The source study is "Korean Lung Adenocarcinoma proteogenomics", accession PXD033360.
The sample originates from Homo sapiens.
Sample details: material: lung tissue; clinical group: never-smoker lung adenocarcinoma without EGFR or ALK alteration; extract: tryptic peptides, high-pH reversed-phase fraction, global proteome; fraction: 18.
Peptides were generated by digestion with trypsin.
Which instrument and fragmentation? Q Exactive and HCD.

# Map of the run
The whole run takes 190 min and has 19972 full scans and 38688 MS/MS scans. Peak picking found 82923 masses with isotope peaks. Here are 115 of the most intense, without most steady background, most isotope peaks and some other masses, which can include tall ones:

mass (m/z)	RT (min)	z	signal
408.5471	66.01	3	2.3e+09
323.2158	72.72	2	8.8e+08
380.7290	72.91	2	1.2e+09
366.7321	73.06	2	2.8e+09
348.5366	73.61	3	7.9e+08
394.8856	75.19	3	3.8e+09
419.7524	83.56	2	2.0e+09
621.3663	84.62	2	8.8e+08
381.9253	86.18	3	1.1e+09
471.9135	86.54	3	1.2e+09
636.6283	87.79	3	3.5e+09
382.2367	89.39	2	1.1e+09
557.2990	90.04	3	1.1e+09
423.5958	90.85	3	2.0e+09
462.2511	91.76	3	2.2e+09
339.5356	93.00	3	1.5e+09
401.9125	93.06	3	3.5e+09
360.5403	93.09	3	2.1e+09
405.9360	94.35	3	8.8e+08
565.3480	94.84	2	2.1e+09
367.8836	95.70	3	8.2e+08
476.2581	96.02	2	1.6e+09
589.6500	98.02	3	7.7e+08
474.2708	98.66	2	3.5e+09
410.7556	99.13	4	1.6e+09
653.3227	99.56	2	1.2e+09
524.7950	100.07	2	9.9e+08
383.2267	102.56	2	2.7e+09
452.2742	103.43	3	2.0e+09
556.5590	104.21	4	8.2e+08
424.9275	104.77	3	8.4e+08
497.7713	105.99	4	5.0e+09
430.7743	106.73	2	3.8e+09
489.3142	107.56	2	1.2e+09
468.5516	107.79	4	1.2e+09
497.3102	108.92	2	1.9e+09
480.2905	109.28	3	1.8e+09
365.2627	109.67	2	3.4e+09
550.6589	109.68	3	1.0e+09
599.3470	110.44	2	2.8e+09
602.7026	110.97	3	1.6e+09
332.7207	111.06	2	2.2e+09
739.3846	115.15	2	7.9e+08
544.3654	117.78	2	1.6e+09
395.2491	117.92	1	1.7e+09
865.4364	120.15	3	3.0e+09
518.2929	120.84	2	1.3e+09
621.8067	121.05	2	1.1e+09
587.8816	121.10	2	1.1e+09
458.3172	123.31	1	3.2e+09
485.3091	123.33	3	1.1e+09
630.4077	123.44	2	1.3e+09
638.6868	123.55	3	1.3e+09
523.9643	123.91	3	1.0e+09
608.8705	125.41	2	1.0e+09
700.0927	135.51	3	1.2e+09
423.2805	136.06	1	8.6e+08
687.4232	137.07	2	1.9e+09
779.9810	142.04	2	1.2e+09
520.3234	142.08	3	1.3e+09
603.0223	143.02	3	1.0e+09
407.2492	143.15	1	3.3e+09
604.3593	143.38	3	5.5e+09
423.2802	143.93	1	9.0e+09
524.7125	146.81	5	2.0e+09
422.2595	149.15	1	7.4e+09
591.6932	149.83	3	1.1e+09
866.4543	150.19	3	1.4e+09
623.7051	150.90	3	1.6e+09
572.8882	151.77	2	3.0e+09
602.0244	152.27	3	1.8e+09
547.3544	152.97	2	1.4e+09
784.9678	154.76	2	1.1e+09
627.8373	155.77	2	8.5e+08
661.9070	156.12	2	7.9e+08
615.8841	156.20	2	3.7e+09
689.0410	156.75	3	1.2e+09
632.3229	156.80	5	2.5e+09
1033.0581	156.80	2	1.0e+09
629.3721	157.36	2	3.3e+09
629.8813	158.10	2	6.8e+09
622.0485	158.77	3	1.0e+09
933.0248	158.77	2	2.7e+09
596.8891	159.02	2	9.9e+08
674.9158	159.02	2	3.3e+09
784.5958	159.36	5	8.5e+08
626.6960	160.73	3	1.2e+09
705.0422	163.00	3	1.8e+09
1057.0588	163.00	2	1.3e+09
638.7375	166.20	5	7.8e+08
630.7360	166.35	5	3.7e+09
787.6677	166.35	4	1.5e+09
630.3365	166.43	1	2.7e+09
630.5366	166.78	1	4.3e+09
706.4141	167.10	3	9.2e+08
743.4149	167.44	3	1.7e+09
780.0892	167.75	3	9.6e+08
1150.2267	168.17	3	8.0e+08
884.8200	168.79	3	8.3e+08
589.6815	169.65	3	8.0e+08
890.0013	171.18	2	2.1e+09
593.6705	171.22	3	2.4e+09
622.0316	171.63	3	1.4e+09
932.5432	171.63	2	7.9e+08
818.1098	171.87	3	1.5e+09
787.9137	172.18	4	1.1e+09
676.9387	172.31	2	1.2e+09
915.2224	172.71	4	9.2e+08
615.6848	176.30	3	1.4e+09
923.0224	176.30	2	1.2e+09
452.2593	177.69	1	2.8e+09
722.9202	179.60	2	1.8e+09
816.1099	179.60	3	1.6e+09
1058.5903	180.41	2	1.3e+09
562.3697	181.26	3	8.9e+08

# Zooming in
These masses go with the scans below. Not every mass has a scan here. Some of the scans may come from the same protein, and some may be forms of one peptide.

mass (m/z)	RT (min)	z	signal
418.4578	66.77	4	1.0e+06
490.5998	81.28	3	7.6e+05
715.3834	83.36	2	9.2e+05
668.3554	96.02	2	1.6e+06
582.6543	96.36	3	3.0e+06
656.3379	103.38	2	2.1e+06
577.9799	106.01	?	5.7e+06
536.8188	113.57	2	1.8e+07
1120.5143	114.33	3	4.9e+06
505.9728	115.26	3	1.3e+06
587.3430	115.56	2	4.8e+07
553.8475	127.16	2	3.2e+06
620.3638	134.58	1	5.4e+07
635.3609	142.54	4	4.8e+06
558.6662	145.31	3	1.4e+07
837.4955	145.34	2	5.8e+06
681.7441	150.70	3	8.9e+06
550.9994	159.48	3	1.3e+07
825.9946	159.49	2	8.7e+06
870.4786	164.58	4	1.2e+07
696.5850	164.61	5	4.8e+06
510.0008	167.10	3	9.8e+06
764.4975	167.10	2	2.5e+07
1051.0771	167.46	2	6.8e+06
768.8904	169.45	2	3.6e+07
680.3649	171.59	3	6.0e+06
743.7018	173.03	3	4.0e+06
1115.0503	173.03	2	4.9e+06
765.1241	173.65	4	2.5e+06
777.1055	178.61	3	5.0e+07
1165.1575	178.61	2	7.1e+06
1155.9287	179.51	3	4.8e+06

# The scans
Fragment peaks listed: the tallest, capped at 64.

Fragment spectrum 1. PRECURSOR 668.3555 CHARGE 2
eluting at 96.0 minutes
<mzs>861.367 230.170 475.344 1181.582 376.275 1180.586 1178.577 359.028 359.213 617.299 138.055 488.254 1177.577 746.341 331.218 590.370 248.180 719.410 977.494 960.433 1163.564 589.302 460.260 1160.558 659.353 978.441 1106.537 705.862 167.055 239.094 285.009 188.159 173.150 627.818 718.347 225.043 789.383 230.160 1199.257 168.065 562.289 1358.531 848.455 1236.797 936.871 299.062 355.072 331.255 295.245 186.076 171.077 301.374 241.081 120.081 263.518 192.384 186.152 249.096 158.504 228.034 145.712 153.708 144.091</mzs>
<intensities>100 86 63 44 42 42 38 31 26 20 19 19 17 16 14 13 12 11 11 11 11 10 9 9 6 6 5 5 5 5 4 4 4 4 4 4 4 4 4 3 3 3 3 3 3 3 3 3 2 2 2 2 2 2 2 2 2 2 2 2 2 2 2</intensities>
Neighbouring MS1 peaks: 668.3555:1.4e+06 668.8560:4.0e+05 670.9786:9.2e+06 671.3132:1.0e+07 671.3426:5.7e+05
ID: [TMT6plex]-EEEEDVK[TMT6plex] - confident, 99%
Identified fragments: y1 (376.275), y2 (475.344), y3 (590.370), y4 (719.410), y5 (848.455), y6 (977.494), b1 (359.213), b2 (488.254), b3 (617.299), b4 (746.341), b5 (861.367), b6 (960.433), a1 (331.218), a2 (460.260), a3 (589.302), a4 (718.347), prec-H2O++ (659.353), whole tag (230.170)

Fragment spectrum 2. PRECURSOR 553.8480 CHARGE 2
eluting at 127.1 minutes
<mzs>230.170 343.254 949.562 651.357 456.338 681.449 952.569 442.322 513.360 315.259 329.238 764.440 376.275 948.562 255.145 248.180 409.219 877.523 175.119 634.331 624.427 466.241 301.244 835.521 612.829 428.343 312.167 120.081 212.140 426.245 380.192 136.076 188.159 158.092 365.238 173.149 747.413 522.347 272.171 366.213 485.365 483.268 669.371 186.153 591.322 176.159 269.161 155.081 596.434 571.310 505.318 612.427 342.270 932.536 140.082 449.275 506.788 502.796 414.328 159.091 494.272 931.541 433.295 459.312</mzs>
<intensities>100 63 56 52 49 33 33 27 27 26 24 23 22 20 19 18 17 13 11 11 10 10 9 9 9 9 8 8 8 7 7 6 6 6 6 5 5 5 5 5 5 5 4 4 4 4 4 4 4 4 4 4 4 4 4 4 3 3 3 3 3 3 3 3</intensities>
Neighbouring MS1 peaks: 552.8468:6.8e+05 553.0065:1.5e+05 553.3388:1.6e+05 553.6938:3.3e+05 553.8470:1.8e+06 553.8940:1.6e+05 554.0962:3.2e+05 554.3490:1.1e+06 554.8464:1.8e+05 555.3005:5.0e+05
ID: [TMT6plex]-LLPAGPGPR - confident, 99%
Identified fragments: y1 (175.119), y2 (272.171), y4 (426.245), y5 (483.268), y7 (651.357), y8 (764.440), b1 (343.254), b2 (456.338), b4 (624.427), b5 (681.449), b7 (835.521), y1-NH3 (158.092), y2-NH3 (255.145), y3-NH3 (312.167), y4-NH3 (409.219), y5-NH3 (466.241), y7-NH3 (634.331), y8-NH3 (747.413), a1 (315.259), a2 (428.343), a4 (596.434), internal GP (155.081), internal PAGPG (380.192), whole tag (230.170)

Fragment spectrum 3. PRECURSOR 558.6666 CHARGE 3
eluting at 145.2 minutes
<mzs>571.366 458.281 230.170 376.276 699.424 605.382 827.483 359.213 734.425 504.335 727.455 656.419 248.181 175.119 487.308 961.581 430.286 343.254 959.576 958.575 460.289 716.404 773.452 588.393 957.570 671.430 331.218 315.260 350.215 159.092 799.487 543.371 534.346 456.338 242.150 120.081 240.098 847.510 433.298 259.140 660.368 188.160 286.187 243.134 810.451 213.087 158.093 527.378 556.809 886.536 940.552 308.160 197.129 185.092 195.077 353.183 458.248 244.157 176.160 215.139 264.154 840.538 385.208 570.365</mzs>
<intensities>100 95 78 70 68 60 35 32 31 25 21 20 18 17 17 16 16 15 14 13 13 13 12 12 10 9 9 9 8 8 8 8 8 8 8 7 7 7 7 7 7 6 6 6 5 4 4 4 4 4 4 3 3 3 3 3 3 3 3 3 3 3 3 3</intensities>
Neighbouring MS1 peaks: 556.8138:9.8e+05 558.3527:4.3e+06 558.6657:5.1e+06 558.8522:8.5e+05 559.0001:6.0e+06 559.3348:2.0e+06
ID: [TMT6plex]-EVLQQLETQK[TMT6plex] - confident, 99%
Identified fragments: y1 (376.276), y2 (504.335), y3 (605.382), y4 (734.425), y5 (847.510), b1 (359.213), b2 (458.281), b3 (571.366), b4 (699.424), b5 (827.483), y2-NH3 (487.308), y2-NH3++ (244.157), b5-NH3 (810.451), a1 (331.218), a2 (430.286), a3 (543.371), a4 (671.430), a5 (799.487), internal LE-CO (215.139), internal LQ (242.150), internal LE (243.134), whole tag (230.170)

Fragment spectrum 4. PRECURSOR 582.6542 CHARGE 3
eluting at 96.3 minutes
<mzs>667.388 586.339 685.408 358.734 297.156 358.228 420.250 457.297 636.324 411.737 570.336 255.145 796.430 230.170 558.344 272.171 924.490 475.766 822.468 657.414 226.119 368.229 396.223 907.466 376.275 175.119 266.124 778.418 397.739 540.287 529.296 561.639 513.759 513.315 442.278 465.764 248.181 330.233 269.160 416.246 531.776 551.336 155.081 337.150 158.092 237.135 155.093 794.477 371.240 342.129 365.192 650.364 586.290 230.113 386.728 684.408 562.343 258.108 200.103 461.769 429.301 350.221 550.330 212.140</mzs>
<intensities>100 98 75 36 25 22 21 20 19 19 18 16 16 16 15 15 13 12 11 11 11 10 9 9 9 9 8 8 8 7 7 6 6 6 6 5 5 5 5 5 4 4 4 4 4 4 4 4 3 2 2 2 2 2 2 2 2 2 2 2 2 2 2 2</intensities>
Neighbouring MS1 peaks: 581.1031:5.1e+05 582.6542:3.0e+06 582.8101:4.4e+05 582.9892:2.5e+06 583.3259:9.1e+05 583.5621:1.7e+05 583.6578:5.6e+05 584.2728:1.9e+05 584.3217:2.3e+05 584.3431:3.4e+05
ID: [TMT6plex]-QVEVHQEPGAAVPR - confident, 99%
Identified fragments: y1 (175.119), y2 (272.171), y3 (371.240), y4 (442.278), y5 (513.315), y6 (570.336), y7 (667.388), y8 (796.430), y9 (924.490), b1 (358.228), b2 (457.297), b3 (586.339), b4 (685.408), b5 (822.468), b5++ (411.737), b6++ (475.766), b7++ (540.287), y1-NH3 (158.092), y2-NH3 (255.145), y7-NH3 (650.364), y8-H2O (778.418), y9-NH3 (907.466), y12-H2O++ (636.324), b7-NH3++ (531.776), a1 (330.233), a2 (429.301), a3 (558.344), a4 (657.414), a5 (794.477), internal PG (155.081), internal GAA (200.103), internal PGA (226.119), internal QE-CO (230.113), internal VH (237.135), internal QE (258.108), internal HQ (266.124), internal PGAA (297.156), internal VHQ (365.192), internal PGAAV (396.223), whole tag (230.170)

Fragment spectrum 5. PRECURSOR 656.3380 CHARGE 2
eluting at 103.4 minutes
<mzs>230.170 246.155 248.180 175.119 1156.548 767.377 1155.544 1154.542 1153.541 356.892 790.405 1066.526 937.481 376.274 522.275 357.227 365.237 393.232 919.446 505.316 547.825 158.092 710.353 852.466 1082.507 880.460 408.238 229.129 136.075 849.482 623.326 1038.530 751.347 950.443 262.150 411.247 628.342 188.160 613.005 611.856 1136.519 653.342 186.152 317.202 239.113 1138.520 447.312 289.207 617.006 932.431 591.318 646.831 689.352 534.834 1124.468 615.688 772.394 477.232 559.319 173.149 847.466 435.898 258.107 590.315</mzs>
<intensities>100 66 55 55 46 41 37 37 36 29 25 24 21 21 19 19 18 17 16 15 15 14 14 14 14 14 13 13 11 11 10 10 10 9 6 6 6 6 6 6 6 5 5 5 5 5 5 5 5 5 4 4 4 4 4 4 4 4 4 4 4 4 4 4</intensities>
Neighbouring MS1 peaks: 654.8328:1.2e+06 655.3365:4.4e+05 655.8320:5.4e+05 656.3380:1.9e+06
ID: [TMT6plex]-YETSGIGEAR - confident, 99%
Identified fragments: y1 (175.119), y2 (246.155), y7 (689.352), y8 (790.405), y9 (919.446), b1 (393.232), b2 (522.275), b3 (623.326), b4 (710.353), b5 (767.377), b6 (880.460), b7 (937.481), b8 (1066.526), y1-NH3 (158.092), y2-NH3 (229.129), y8-H2O (772.394), a1 (365.237), a6 (852.466), a8 (1038.530), internal GEA (258.107), imm. Y (136.075), whole tag (230.170)

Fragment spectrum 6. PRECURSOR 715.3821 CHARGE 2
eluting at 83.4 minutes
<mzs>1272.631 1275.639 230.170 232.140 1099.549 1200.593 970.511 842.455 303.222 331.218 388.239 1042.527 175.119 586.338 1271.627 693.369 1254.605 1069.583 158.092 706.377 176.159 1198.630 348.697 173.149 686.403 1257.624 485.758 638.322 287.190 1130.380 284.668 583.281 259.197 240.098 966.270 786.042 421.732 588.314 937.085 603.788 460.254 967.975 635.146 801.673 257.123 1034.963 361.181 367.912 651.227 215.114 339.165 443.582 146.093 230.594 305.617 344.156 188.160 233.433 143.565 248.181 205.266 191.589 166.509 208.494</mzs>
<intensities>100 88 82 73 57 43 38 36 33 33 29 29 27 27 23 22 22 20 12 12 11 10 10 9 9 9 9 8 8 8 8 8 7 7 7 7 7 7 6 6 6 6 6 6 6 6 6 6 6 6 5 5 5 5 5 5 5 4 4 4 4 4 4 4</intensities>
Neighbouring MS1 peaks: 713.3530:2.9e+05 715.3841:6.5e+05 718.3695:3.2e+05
ID: [TMT6plex]-TGPTQQQVEGR - confident, 99%
Identified fragments: y1 (175.119), y2 (232.140), y3 (361.181), y4 (460.254), y5 (588.314), y9 (1042.527), y10 (1099.549), b1 (331.218), b2 (388.239), b4 (586.338), b6 (842.455), b7 (970.511), b8 (1069.583), b9 (1198.630), y1-NH3 (158.092), y2-NH3 (215.114), y3-NH3 (344.156), a1 (303.222), prec-H2O++ (706.377), internal QQ (257.123), internal PTQQQ (583.281), whole tag (230.170)

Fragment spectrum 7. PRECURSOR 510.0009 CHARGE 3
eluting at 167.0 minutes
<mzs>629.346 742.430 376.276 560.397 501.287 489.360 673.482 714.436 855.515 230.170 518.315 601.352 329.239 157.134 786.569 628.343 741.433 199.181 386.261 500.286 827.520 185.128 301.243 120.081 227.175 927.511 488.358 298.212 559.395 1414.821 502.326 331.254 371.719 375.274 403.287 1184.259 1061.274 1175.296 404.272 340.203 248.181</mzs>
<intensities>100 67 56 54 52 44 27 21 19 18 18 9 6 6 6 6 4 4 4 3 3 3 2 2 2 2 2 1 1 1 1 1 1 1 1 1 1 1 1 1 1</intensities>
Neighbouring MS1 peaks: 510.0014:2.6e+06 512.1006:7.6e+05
ID: [TMT6plex]-VGDQILLAIK[TMT6plex] - confident, 99%
Identified fragments: y1 (376.276), y2 (489.360), y3 (560.397), y4 (673.482), y5 (786.569), b1 (329.239), b2 (386.261), b3 (501.287), b4 (629.346), b5 (742.430), b6 (855.515), a1 (301.243), a4 (601.352), a5 (714.436), a6 (827.520), internal LA-CO (157.134), internal LA (185.128), internal IL-CO (199.181), internal IL (227.175), internal LLA (298.212), whole tag (230.170)

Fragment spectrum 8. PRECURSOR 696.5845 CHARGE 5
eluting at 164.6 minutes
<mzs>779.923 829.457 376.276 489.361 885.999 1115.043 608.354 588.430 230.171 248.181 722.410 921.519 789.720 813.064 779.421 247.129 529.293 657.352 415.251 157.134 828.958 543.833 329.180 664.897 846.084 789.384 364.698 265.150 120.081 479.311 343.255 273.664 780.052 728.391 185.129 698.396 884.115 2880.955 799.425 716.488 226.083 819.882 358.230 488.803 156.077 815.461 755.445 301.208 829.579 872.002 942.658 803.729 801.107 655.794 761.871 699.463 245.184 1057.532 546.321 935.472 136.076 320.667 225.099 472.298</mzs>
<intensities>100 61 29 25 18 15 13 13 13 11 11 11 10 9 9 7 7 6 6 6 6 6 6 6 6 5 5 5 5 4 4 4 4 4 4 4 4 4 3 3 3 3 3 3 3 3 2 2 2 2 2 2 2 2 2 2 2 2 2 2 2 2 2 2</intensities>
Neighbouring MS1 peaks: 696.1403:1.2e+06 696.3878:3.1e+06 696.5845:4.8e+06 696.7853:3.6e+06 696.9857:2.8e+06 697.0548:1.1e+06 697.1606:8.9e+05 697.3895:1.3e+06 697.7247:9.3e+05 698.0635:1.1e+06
ID: [TMT6plex]-AGGNQAASQLEEAGRAEMLDHAVLLQVIK[TMT6plex] selected as M+1 - confident, 99%
Identified fragments: y1 (376.276), y2 (489.361), y2++ (245.184), y3 (588.430), y4 (716.488), y5 (829.579), y6 (942.658), b1 (301.208), b2 (358.230), b3 (415.251), b4 (529.293), b5 (657.352), b6 (728.391), b7 (799.425), b17++ (935.472), b19++ (1057.532), b20++ (1115.043), b21+++ (789.384), b22+++ (813.064), b23+++ (846.084), y4-NH3 (699.463), internal SQL (329.180), whole tag (230.171), b21+++ M+1 (789.720)

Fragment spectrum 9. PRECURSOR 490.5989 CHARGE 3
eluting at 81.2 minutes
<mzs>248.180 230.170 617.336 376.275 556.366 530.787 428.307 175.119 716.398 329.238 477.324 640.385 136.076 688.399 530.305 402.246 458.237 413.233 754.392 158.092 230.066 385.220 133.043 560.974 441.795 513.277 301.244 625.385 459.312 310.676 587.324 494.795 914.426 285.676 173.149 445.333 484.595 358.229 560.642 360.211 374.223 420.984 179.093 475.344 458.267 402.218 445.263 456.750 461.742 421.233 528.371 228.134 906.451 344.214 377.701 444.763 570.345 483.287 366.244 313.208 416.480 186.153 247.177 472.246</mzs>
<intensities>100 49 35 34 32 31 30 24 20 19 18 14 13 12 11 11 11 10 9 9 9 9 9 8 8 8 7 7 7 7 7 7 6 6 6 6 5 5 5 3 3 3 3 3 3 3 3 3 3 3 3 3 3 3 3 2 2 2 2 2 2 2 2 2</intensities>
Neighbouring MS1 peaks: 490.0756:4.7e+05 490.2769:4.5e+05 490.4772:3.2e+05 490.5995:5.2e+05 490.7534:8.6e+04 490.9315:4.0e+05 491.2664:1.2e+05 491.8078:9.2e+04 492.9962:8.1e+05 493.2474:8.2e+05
ID: [TMT6plex]-VVQC[Carbamidomethyl]HSQGGLR - confident, 99%
Identified fragments: y1 (175.119), y4 (402.246), y5 (530.305), y6 (617.336), y7 (754.392), y7++ (377.701), y8 (914.426), b1 (329.238), b2 (428.307), b3 (556.366), b4 (716.398), y1-NH3 (158.092), y4-NH3 (385.220), y5-NH3 (513.277), b6-H2O++ (461.742), a1 (301.244), a3 (528.371), a4 (688.399), prec-H2O+++ (484.595), internal GGL (228.134), imm. C(cam) (133.043), whole tag (230.170)

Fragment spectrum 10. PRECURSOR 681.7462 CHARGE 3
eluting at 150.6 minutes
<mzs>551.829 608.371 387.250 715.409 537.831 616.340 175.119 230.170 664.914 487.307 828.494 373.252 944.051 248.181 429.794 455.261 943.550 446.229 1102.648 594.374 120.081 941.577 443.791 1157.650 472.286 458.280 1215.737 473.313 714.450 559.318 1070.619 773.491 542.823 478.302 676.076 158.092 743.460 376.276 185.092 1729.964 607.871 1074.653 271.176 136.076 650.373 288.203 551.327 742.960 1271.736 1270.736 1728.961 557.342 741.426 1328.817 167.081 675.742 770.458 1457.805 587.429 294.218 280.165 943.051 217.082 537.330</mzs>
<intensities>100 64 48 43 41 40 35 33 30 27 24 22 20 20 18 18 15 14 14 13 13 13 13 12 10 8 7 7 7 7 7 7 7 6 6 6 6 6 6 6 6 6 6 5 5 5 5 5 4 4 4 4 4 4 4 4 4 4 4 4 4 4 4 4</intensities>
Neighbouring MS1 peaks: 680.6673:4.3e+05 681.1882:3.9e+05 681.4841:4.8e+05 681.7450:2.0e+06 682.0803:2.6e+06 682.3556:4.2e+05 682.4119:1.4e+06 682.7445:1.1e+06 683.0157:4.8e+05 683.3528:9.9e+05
ID: [TMT6plex]-K[TMT6plex]GEISELLVGSPSIR - confident, 99%
Identified fragments: y1 (175.119), y2 (288.203), y4 (472.286), y5 (559.318), y5++ (280.165), y6 (616.340), y7 (715.409), y8 (828.494), y9 (941.577), y10 (1070.619), y11 (1157.650), y12 (1270.736), b1 (587.429), b1++ (294.218), b3 (773.491), b3++ (387.250), b4++ (443.791), b5++ (487.307), b6 (1102.648), b6++ (551.829), b7 (1215.737), b7++ (608.371), b8 (1328.817), b8++ (664.914), b9++ (714.450), b10++ (742.960), y1-NH3 (158.092), y2-NH3 (271.176), y4-NH3 (455.261), b5-H2O++ (478.302), b6-H2O++ (542.823), a6 (1074.653), prec-H2O+++ (675.742), internal SP-H2O (167.081), internal SP (185.092), internal SE (217.082), whole tag (230.170), prec-H2O+++ M+1 (676.076), b10++ M+1 (743.460), y12 M+1 (1271.736)

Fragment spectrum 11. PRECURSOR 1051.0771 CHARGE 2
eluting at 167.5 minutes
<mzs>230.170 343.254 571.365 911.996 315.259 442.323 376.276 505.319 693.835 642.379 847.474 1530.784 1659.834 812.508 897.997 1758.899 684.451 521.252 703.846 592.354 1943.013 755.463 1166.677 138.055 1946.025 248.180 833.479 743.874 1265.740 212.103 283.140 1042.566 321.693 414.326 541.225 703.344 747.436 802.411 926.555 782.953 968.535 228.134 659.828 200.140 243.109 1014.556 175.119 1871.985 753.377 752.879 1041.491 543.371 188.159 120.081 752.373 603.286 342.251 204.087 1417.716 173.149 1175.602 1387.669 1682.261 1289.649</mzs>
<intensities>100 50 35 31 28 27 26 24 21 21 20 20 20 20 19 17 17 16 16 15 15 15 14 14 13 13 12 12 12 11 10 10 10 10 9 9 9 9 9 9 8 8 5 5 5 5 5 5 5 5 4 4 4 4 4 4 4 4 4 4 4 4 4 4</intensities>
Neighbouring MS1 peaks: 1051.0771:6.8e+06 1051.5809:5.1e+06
ID: [TMT6plex]-LVELQNTRVPNAEEIF - confident, 99%
Identified fragments: y10 (1175.602), y11 (1289.649), y12 (1417.716), y13 (1530.784), y14 (1659.834), y15 (1758.899), b1 (343.254), b2 (442.323), b3 (571.365), b4 (684.451), b5 (812.508), b6 (926.555), b8++ (592.354), b11++ (747.436), b12++ (782.953), b13++ (847.474), b14++ (911.996), b15++ (968.535), b8-NH3 (1166.677), b9-NH3 (1265.740), a1 (315.259), a2 (414.326), a3 (543.371), prec-NH3++ (1042.566), internal PN (212.103), internal QN (243.109), internal PNA (283.140), internal PNAEE (541.225), imm. F (120.081), whole tag (230.170)

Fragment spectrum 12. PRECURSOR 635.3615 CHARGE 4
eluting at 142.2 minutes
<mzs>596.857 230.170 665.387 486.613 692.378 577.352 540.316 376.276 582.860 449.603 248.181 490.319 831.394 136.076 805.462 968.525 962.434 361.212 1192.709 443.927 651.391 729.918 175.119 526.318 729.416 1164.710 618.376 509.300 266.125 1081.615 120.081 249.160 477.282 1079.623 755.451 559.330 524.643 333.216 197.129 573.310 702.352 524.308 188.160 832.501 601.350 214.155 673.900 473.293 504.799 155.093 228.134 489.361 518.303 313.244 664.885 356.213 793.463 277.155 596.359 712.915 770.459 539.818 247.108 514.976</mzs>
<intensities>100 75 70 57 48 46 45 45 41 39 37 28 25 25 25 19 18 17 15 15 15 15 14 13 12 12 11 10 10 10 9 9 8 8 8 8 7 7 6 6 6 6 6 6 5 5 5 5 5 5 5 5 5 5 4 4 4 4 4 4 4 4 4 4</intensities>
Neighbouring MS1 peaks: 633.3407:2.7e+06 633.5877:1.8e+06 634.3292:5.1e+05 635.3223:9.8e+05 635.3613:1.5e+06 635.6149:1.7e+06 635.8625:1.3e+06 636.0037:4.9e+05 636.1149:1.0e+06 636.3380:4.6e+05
ID: [TMT6plex]-MPPRVPTAIHQLYLDSNK[TMT6plex] - confident, 99%
Identified fragments: y1 (376.276), y2 (490.319), y3 (577.352), y4 (692.378), y5 (805.462), y6 (968.525), y7 (1081.615), b1 (361.212), b4++ (356.213), b7++ (504.799), b8 (1079.623), b8++ (540.316), b9 (1192.709), b9++ (596.857), b10++ (665.387), b10+++ (443.927), b11++ (729.416), b11+++ (486.613), b12+++ (524.308), y2-NH3 (473.293), b5-NH3 (793.463), a1 (333.216), a9 (1164.710), internal VP (197.129), internal LY-CO (249.160), internal HQ (266.125), internal LY (277.155), imm. Y (136.076), whole tag (230.170), b12+++ M+1 (524.643), b11++ M+1 (729.918)

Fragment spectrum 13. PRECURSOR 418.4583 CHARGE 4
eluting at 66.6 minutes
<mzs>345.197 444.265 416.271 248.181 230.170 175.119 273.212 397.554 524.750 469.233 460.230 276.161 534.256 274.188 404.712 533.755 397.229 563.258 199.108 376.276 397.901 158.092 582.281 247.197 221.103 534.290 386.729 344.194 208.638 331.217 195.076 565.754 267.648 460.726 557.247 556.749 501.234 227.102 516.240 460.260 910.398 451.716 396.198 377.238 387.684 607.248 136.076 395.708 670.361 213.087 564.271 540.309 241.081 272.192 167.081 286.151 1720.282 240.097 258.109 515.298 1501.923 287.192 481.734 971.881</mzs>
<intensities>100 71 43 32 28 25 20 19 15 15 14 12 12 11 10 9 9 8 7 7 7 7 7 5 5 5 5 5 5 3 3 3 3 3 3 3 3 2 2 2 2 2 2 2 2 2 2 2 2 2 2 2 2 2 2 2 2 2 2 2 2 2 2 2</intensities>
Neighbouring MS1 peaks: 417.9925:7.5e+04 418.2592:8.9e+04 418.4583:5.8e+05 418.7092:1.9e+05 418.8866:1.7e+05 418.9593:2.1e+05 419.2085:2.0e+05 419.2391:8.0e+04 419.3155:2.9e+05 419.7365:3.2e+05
ID: [TMT6plex]-DVPEEQEHM[Oxidation]RR - confident, 99%
Identified fragments: y1 (175.119), y2 (331.217), y7++ (501.234), y8++ (565.754), b1 (345.197), b2 (444.265), b4 (670.361), y1-NH3 (158.092), y7-CH4SO++ (469.233), y8-CH4SO++ (533.755), y8-H2O++ (556.749), a2 (416.271), internal PE-CO (199.108), internal PE (227.102), internal EQ-H2O (240.097), internal EQ (258.109), whole tag (230.170), y8-H2O++ M+1 (557.247)

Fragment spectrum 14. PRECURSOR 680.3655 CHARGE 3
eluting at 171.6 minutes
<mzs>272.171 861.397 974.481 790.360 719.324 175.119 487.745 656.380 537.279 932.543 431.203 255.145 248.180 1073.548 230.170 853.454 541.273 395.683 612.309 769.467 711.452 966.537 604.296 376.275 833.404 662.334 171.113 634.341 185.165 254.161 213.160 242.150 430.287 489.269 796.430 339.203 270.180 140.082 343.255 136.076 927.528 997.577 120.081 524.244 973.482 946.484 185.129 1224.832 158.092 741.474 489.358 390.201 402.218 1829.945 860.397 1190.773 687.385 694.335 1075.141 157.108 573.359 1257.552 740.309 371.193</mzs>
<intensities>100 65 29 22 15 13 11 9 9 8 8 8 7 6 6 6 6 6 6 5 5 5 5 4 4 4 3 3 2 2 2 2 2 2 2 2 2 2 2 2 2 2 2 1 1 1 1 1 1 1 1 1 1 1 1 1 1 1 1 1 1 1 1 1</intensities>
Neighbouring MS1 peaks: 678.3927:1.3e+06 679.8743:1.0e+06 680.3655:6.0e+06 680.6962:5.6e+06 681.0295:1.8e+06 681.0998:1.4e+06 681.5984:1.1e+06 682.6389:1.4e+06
ID: [TMT6plex]-C[Carbamidomethyl]VDDAAIVLGALAGPDPR - confident, 99%
Identified fragments: y1 (175.119), y2 (272.171), y5 (541.273), y6 (612.309), y8 (796.430), y9 (853.454), y10 (966.537), b1 (390.201), b2 (489.269), b3 (604.296), b4 (719.324), b5 (790.360), b6 (861.397), b7 (974.481), b8 (1073.548), y1-H2O (157.108), y1-NH3 (158.092), y2-H2O (254.161), y2-NH3 (255.145), y5-NH3 (524.244), a6 (833.404), a7 (946.484), internal LG (171.113), internal AI (185.129), internal IV-CO (185.165), internal IV (213.160), internal LGA (242.150), internal VLG (270.180), internal LAGP (339.203), internal DAAI (371.193), whole tag (230.170)

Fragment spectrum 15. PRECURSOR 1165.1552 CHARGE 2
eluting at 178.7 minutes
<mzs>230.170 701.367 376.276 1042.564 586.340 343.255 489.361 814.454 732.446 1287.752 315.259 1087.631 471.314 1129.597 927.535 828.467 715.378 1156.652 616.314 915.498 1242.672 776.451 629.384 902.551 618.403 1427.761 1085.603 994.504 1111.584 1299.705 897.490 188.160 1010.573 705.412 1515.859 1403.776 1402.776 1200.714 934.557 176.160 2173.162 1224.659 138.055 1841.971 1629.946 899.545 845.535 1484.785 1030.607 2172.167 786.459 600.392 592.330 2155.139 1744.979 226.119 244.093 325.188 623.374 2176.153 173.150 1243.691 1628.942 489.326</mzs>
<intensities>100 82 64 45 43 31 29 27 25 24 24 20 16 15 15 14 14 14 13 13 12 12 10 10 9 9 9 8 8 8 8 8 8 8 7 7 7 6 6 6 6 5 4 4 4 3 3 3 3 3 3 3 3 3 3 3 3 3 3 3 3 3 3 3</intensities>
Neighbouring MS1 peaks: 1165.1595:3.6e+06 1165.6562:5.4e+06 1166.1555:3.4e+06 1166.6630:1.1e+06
ID: [TMT6plex]-LQDDILDSLGQGINELK[TMT6plex] - confident, 99%
Identified fragments: y1 (376.276), y2 (489.361), y3 (618.403), y4 (732.446), y5 (845.535), y6 (902.551), y7 (1030.607), y8 (1087.631), y9 (1200.714), y10 (1287.752), y11 (1402.776), y12 (1515.859), y13 (1628.942), b1 (343.255), b2 (471.314), b3 (586.340), b4 (701.367), b5 (814.454), b6 (927.535), b7 (1042.564), b8 (1129.597), b9 (1242.672), b10 (1299.705), b11 (1427.761), b12 (1484.785), y3-H2O (600.392), y15-NH3 (1841.971), b8-H2O (1111.584), b9-H2O (1224.659), a1 (315.259), a5 (786.459), a6 (899.545), prec-NH3++ (1156.652), internal QD (244.093), whole tag (230.170), y11 M+1 (1403.776), y13 M+1 (1629.946)

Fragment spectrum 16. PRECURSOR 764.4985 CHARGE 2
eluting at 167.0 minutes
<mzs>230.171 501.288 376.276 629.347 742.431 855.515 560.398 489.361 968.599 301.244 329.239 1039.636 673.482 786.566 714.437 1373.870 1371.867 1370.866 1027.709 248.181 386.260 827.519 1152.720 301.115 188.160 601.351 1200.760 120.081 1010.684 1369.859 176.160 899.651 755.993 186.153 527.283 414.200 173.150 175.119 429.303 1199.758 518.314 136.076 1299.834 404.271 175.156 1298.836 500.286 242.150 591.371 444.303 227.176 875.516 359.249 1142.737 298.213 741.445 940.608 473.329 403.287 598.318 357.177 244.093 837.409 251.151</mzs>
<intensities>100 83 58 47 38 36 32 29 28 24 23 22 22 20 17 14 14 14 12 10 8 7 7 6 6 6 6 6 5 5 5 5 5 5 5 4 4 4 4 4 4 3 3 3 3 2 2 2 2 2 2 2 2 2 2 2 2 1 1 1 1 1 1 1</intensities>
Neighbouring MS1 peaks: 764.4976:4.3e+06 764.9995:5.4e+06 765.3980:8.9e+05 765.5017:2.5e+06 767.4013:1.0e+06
The same neutral mass as scan 7, in a different charge state and at about the same time. The peaks in common include scan 7's b4, b5, b6, y1, y2, y3, y4 and y5.
ID: [TMT6plex]-VGDQILLAIK[TMT6plex] - confident, 99%
Identified fragments: y1 (376.276), y2 (489.361), y3 (560.398), y4 (673.482), y5 (786.566), y6 (899.651), y7 (1027.709), y8 (1142.737), y9 (1199.758), b1 (329.239), b2 (386.260), b3 (501.288), b4 (629.347), b5 (742.431), b6 (855.515), b7 (968.599), b8 (1039.636), b9 (1152.720), y1-NH3 (359.249), y7-NH3 (1010.684), y9-H2O++ (591.371), a1 (301.244), a4 (601.351), a5 (714.437), a6 (827.519), a7 (940.608), internal IL (227.176), internal QI (242.150), internal DQ (244.093), internal LLA (298.213), internal GDQ (301.115), internal DQI (357.177), internal GDQI (414.200), whole tag (230.171), y9 M+1 (1200.760)

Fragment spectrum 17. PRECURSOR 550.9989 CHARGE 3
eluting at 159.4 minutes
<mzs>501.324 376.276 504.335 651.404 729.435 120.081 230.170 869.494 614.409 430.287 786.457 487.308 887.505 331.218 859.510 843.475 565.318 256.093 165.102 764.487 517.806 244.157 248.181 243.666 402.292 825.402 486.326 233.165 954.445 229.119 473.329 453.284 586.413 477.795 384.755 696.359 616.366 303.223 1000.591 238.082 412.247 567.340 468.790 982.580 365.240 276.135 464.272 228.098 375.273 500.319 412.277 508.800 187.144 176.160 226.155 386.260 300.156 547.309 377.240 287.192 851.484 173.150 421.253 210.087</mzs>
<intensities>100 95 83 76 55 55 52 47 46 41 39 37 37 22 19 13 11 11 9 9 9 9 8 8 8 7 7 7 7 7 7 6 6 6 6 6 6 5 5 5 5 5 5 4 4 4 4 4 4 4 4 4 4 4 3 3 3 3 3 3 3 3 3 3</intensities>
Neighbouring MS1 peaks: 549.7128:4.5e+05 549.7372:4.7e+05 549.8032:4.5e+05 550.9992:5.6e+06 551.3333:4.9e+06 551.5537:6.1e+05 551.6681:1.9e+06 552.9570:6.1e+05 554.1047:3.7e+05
ID: [TMT6plex]-TVALDGTLFQK[TMT6plex] - confident, 99%
Identified fragments: y1 (376.276), y2 (504.335), y3 (651.404), y4 (764.487), b1 (331.218), b2 (430.287), b3 (501.324), b4 (614.409), b5 (729.435), b6 (786.457), b7 (887.505), b8 (1000.591), y2-H2O (486.326), y2-NH3 (487.308), y2-NH3++ (244.157), b2-H2O (412.277), b7-H2O (869.494), b8-H2O (982.580), a1 (303.223), a2 (402.292), a3 (473.329), a4 (586.413), a7 (859.510), internal LD (229.119), internal FQ (276.135), internal ALD (300.156), imm. F (120.081), whole tag (230.170)

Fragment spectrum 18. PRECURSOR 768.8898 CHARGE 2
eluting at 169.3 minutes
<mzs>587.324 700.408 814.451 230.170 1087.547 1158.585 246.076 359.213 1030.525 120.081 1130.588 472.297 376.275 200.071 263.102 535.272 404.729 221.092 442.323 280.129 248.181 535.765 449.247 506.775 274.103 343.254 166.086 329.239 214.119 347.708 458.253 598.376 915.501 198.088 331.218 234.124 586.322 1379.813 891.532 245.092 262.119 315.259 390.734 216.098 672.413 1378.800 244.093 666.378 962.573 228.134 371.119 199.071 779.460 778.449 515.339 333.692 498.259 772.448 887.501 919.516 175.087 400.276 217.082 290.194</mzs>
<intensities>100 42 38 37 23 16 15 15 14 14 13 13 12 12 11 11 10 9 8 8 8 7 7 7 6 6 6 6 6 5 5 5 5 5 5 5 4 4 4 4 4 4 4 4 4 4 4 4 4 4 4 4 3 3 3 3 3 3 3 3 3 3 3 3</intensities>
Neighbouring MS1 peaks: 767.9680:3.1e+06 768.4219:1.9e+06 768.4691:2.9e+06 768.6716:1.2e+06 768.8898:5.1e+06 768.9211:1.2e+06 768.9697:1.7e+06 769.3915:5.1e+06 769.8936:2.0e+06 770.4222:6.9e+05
ID: [TMT6plex]-ELDINTDGAVNF - confident, 99%
Identified fragments: y1 (166.086), y2 (280.129), b1 (359.213), b2 (472.297), b3 (587.324), b4 (700.408), b5 (814.451), b6 (915.501), b7 (1030.525), b8 (1087.547), b9 (1158.585), y2-H2O (262.119), y2-NH3 (263.102), a1 (331.218), a4 (672.413), a6 (887.501), a9 (1130.588), internal NT-H2O (198.088), internal TD-H2O (199.071), internal VN (214.119), internal NT (216.098), internal TD (217.082), internal IN (228.134), internal DGA (244.093), internal TDG (274.103), imm. F (120.081), whole tag (230.170)

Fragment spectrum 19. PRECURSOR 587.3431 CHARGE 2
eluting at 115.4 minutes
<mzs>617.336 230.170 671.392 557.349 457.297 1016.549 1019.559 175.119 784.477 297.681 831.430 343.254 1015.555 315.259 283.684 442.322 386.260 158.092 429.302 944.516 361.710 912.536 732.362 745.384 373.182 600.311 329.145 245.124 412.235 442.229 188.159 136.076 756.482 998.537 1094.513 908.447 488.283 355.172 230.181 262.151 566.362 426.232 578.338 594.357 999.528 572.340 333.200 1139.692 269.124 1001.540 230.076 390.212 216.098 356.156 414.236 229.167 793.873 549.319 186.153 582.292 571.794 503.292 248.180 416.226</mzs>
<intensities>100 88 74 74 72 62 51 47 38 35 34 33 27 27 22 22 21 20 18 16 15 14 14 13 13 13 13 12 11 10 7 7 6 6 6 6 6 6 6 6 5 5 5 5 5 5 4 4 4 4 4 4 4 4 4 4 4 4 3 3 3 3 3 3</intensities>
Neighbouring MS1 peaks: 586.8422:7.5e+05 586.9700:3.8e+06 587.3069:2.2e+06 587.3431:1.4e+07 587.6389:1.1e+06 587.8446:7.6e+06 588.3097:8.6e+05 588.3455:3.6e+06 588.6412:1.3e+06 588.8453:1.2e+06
ID: [TMT6plex]-IVDNLQSR - confident, 99%
Identified fragments: y1 (175.119), y2 (262.151), y3 (390.212), y4 (503.292), y5 (617.336), y6 (732.362), y7 (831.430), b1 (343.254), b2 (442.322), b3 (557.349), b4 (671.392), b5 (784.477), b6 (912.536), y1-NH3 (158.092), y2-NH3 (245.124), y3-NH3 (373.182), y5-NH3 (600.311), a1 (315.259), a5 (756.482), prec-H2O++ (578.338), internal QS (216.098), internal DN (230.076), internal VDN (329.145), internal VDNL (442.229), whole tag (230.170)

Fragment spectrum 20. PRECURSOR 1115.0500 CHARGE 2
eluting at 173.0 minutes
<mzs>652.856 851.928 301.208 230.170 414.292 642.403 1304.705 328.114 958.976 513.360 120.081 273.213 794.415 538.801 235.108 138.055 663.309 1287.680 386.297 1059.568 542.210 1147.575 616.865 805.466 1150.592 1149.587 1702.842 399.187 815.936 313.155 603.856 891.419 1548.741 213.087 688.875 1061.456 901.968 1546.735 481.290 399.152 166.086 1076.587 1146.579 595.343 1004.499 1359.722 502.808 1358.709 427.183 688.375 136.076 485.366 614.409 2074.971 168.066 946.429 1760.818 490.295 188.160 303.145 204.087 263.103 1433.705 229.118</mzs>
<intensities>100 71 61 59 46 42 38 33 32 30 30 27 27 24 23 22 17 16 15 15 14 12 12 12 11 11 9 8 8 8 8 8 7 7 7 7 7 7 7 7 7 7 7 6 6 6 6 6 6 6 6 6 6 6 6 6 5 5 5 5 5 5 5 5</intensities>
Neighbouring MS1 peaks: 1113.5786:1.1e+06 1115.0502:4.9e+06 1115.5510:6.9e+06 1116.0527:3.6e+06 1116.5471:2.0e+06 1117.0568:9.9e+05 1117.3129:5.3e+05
ID: [TMT6plex]-AIVEYRDLDAPDDVDFF - confident, 99%
Identified fragments: y1 (166.086), y2 (313.155), b1 (301.208), b2 (414.292), b3 (513.360), b4 (642.403), b5 (805.466), b7 (1076.587), b8++ (595.343), b9 (1304.705), b9++ (652.856), b10++ (688.375), b12++ (794.415), b13 (1702.842), b13++ (851.928), b15++ (958.976), b7-NH3 (1059.568), b9-NH3 (1287.680), b10-NH3 (1358.709), a1 (273.213), a2 (386.297), a3 (485.366), a4 (614.409), internal PD (213.087), internal VE (229.118), internal DF-CO (235.108), internal DF (263.103), internal PDD (328.114), internal DAPD (399.152), internal PDDV (427.183), internal PDDVD (542.210), imm. F (120.081), imm. Y (136.076), whole tag (230.170), b10++ M+1 (688.875), b10-NH3 M+1 (1359.722)

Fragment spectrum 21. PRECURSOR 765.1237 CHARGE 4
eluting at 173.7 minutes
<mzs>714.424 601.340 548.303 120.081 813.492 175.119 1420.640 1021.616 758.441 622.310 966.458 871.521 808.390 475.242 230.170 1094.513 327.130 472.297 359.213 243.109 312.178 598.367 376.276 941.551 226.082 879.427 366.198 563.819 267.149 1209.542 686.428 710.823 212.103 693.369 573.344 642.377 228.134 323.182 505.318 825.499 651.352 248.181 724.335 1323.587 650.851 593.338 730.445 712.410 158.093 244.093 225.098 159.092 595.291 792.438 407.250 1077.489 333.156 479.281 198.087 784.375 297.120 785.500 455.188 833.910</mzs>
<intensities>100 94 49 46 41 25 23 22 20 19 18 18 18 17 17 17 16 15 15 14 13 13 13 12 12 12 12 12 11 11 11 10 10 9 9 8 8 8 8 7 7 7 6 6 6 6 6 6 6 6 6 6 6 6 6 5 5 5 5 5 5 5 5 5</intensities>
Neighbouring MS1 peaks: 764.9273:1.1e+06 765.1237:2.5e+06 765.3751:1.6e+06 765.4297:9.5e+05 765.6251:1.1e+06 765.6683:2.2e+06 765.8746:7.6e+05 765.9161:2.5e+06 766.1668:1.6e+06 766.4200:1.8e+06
ID: [TMT6plex]-ELELVQNAFFTDPNDQSAWFYHR selected as M+1 - confident, 99%
Identified fragments: y1 (175.119), y2 (312.178), y3 (475.242), y4 (622.310), y5 (808.390), y6 (879.427), y7 (966.458), y8 (1094.513), y9 (1209.542), y10 (1323.587), y11 (1420.640), y11++ (710.823), b1 (359.213), b2 (472.297), b3 (601.340), b4 (714.424), b5 (813.492), b6 (941.551), y1-NH3 (158.093), y8-NH3 (1077.489), a3 (573.344), a4 (686.428), a5 (785.500), internal PN (212.103), internal VQ (228.134), internal QN (243.109), internal DQ (244.093), internal DPN (327.130), internal NAF (333.156), internal PNDQ (455.188), imm. F (120.081), imm. W (159.092), whole tag (230.170)

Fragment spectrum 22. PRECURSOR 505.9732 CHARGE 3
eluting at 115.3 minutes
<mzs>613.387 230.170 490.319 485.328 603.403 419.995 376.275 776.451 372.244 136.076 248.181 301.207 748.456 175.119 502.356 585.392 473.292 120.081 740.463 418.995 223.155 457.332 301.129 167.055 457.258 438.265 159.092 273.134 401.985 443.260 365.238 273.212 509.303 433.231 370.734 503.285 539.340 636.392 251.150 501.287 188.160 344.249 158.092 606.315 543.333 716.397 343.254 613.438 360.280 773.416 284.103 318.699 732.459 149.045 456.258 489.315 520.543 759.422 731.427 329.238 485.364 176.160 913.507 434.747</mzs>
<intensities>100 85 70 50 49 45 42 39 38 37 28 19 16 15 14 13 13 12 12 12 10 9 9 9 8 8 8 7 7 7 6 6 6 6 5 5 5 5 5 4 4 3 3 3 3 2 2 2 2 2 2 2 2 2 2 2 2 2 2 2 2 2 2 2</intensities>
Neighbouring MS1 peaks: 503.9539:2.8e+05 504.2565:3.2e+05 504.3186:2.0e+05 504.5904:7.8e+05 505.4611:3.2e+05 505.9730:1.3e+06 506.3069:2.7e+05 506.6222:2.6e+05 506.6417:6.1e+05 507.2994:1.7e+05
ID: [TMT6plex]-AALQYHINK[TMT6plex] - confident, 99%
Identified fragments: y1 (376.275), y2 (490.319), y3 (603.403), y4 (740.463), y4++ (370.734), b1 (301.207), b2 (372.244), b3 (485.328), b4 (613.387), b5 (776.451), b6 (913.507), b6++ (457.258), y2-NH3 (473.292), y3-H2O (585.392), b5-NH3 (759.422), a1 (273.212), a2 (344.249), a3 (457.332), a5 (748.456), internal HI-CO (223.155), internal HI (251.150), internal YH-CO (273.134), internal YH (301.129), imm. Y (136.076), whole tag (230.170)

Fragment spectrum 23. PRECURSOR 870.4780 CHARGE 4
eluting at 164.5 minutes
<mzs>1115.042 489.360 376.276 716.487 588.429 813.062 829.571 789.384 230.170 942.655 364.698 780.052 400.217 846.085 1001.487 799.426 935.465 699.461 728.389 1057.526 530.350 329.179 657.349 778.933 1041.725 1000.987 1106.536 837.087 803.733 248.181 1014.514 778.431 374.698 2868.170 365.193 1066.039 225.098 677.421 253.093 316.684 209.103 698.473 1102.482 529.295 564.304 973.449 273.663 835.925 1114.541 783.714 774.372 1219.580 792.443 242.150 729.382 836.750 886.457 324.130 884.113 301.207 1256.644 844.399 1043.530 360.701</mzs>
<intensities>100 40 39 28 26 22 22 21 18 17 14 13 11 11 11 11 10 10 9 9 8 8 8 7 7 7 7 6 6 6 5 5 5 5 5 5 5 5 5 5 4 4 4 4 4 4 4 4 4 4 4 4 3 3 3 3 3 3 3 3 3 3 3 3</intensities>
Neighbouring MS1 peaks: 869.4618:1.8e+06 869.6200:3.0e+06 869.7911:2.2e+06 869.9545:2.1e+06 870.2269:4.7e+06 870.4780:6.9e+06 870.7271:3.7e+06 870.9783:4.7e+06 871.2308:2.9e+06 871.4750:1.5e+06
ID: [TMT6plex]-AGGNQAASQLEEAGRAEMLDHAVLLQVIK[TMT6plex] selected as M+1 - confident, 99%
Identified fragments: y1 (376.276), y2 (489.360), y3 (588.429), y4 (716.487), y5 (829.571), y6 (942.655), y7 (1041.725), b1 (301.207), b4 (529.295), b5 (657.349), b6 (728.389), b7 (799.426), b8 (886.457), b9 (1014.514), b11 (1256.644), b17++ (935.465), b18++ (1000.987), b19++ (1057.526), b20++ (1115.042), b21+++ (789.384), b22+++ (813.062), b23+++ (846.085), y4-H2O (698.473), y4-NH3 (699.461), b20-NH3++ (1106.536), internal HA (209.103), internal DH-CO (225.098), internal QL (242.150), internal DH (253.093), internal DHA (324.130), internal SQL (329.179), internal ASQL (400.217), whole tag (230.170), b18++ M+1 (1001.487)

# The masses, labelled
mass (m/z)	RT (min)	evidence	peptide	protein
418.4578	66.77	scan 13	[TMT6plex]-DVPEEQEHM[Oxidation]RR	AGPAT5
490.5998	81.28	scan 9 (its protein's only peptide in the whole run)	[TMT6plex]-VVQC[Carbamidomethyl]HSQGGLR	EXD2 (rests on one peptide)
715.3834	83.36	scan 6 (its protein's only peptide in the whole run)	[TMT6plex]-TGPTQQQVEGR	MCRIP2 (rests on one peptide)
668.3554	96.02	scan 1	[TMT6plex]-EEEEDVK[TMT6plex]	NPM1
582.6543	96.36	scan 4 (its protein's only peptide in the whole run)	[TMT6plex]-QVEVHQEPGAAVPR	SLC38A10 (rests on one peptide)
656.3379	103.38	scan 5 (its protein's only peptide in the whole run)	[TMT6plex]-YETSGIGEAR	STXBP1 (rests on one peptide)
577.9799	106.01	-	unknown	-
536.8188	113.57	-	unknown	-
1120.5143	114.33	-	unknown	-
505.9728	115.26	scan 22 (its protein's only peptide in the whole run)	[TMT6plex]-AALQYHINK[TMT6plex]	FERMT3 (or a close relative) (rests on one peptide)
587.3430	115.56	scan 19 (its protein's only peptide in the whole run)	[TMT6plex]-IVDNLQSR	PPCS (rests on one peptide)
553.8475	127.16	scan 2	[TMT6plex]-LLPAGPGPR	DENND2D
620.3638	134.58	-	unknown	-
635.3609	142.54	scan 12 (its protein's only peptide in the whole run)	[TMT6plex]-MPPRVPTAIHQLYLDSNK[TMT6plex]	PRELP (rests on one peptide)
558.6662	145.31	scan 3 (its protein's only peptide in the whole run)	[TMT6plex]-EVLQQLETQK[TMT6plex]	RABGGTA (rests on one peptide)
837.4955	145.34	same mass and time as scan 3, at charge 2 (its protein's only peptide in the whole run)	[TMT6plex]-EVLQQLETQK[TMT6plex]	RABGGTA (rests on one peptide)
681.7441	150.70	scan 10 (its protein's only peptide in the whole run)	[TMT6plex]-K[TMT6plex]GEISELLVGSPSIR	BSDC1 (rests on one peptide)
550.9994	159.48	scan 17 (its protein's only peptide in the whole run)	[TMT6plex]-TVALDGTLFQK[TMT6plex]	SMC1A (rests on one peptide)
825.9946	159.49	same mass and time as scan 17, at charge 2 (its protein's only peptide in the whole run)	[TMT6plex]-TVALDGTLFQK[TMT6plex]	SMC1A (rests on one peptide)
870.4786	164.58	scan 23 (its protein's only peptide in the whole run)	[TMT6plex]-AGGNQAASQLEEAGRAEMLDHAVLLQVIK[TMT6plex] selected as M+1	SLC38A10 (rests on one peptide)
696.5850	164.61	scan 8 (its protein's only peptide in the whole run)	[TMT6plex]-AGGNQAASQLEEAGRAEMLDHAVLLQVIK[TMT6plex] selected as M+1	SLC38A10 (rests on one peptide)
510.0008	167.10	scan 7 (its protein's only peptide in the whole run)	[TMT6plex]-VGDQILLAIK[TMT6plex]	MRPL14 (rests on one peptide)
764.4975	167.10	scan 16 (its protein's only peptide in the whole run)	[TMT6plex]-VGDQILLAIK[TMT6plex]	MRPL14 (rests on one peptide)
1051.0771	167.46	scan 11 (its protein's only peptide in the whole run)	[TMT6plex]-LVELQNTRVPNAEEIF	TARS2 (rests on one peptide)
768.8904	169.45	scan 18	[TMT6plex]-ELDINTDGAVNF	S100A8
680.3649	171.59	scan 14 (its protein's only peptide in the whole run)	[TMT6plex]-C[Carbamidomethyl]VDDAAIVLGALAGPDPR	QRSL1 (rests on one peptide)
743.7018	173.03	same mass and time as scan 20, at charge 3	[TMT6plex]-AIVEYRDLDAPDDVDFF	SRRT
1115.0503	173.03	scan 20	[TMT6plex]-AIVEYRDLDAPDDVDFF	SRRT
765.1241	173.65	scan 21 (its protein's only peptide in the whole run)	[TMT6plex]-ELELVQNAFFTDPNDQSAWFYHR selected as M+1	RABGGTA (rests on one peptide)
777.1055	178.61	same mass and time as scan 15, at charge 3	[TMT6plex]-LQDDILDSLGQGINELK[TMT6plex]	DENND2D
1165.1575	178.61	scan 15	[TMT6plex]-LQDDILDSLGQGINELK[TMT6plex]	DENND2D
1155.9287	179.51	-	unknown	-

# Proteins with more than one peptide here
- Scans 2 and 15: 2 peptides of DENN domain-containing protein 2D (DENND2D, Q9H6A0). These scans cover residues 141-149 and 350-366 of its 471 residues.
- Scans 3 and 21: 2 peptides of Geranylgeranyl transferase type-2 subunit alpha (RABGGTA, Q92696). These scans cover residues 71-80 and 211-233 of its 567 residues.
- Scans 4, 8 and 23: 2 peptides of Solute carrier family 38 member 10 (SLC38A10, Q9HBR0). These scans cover residues 678-706 and 747-760 of its 1119 residues.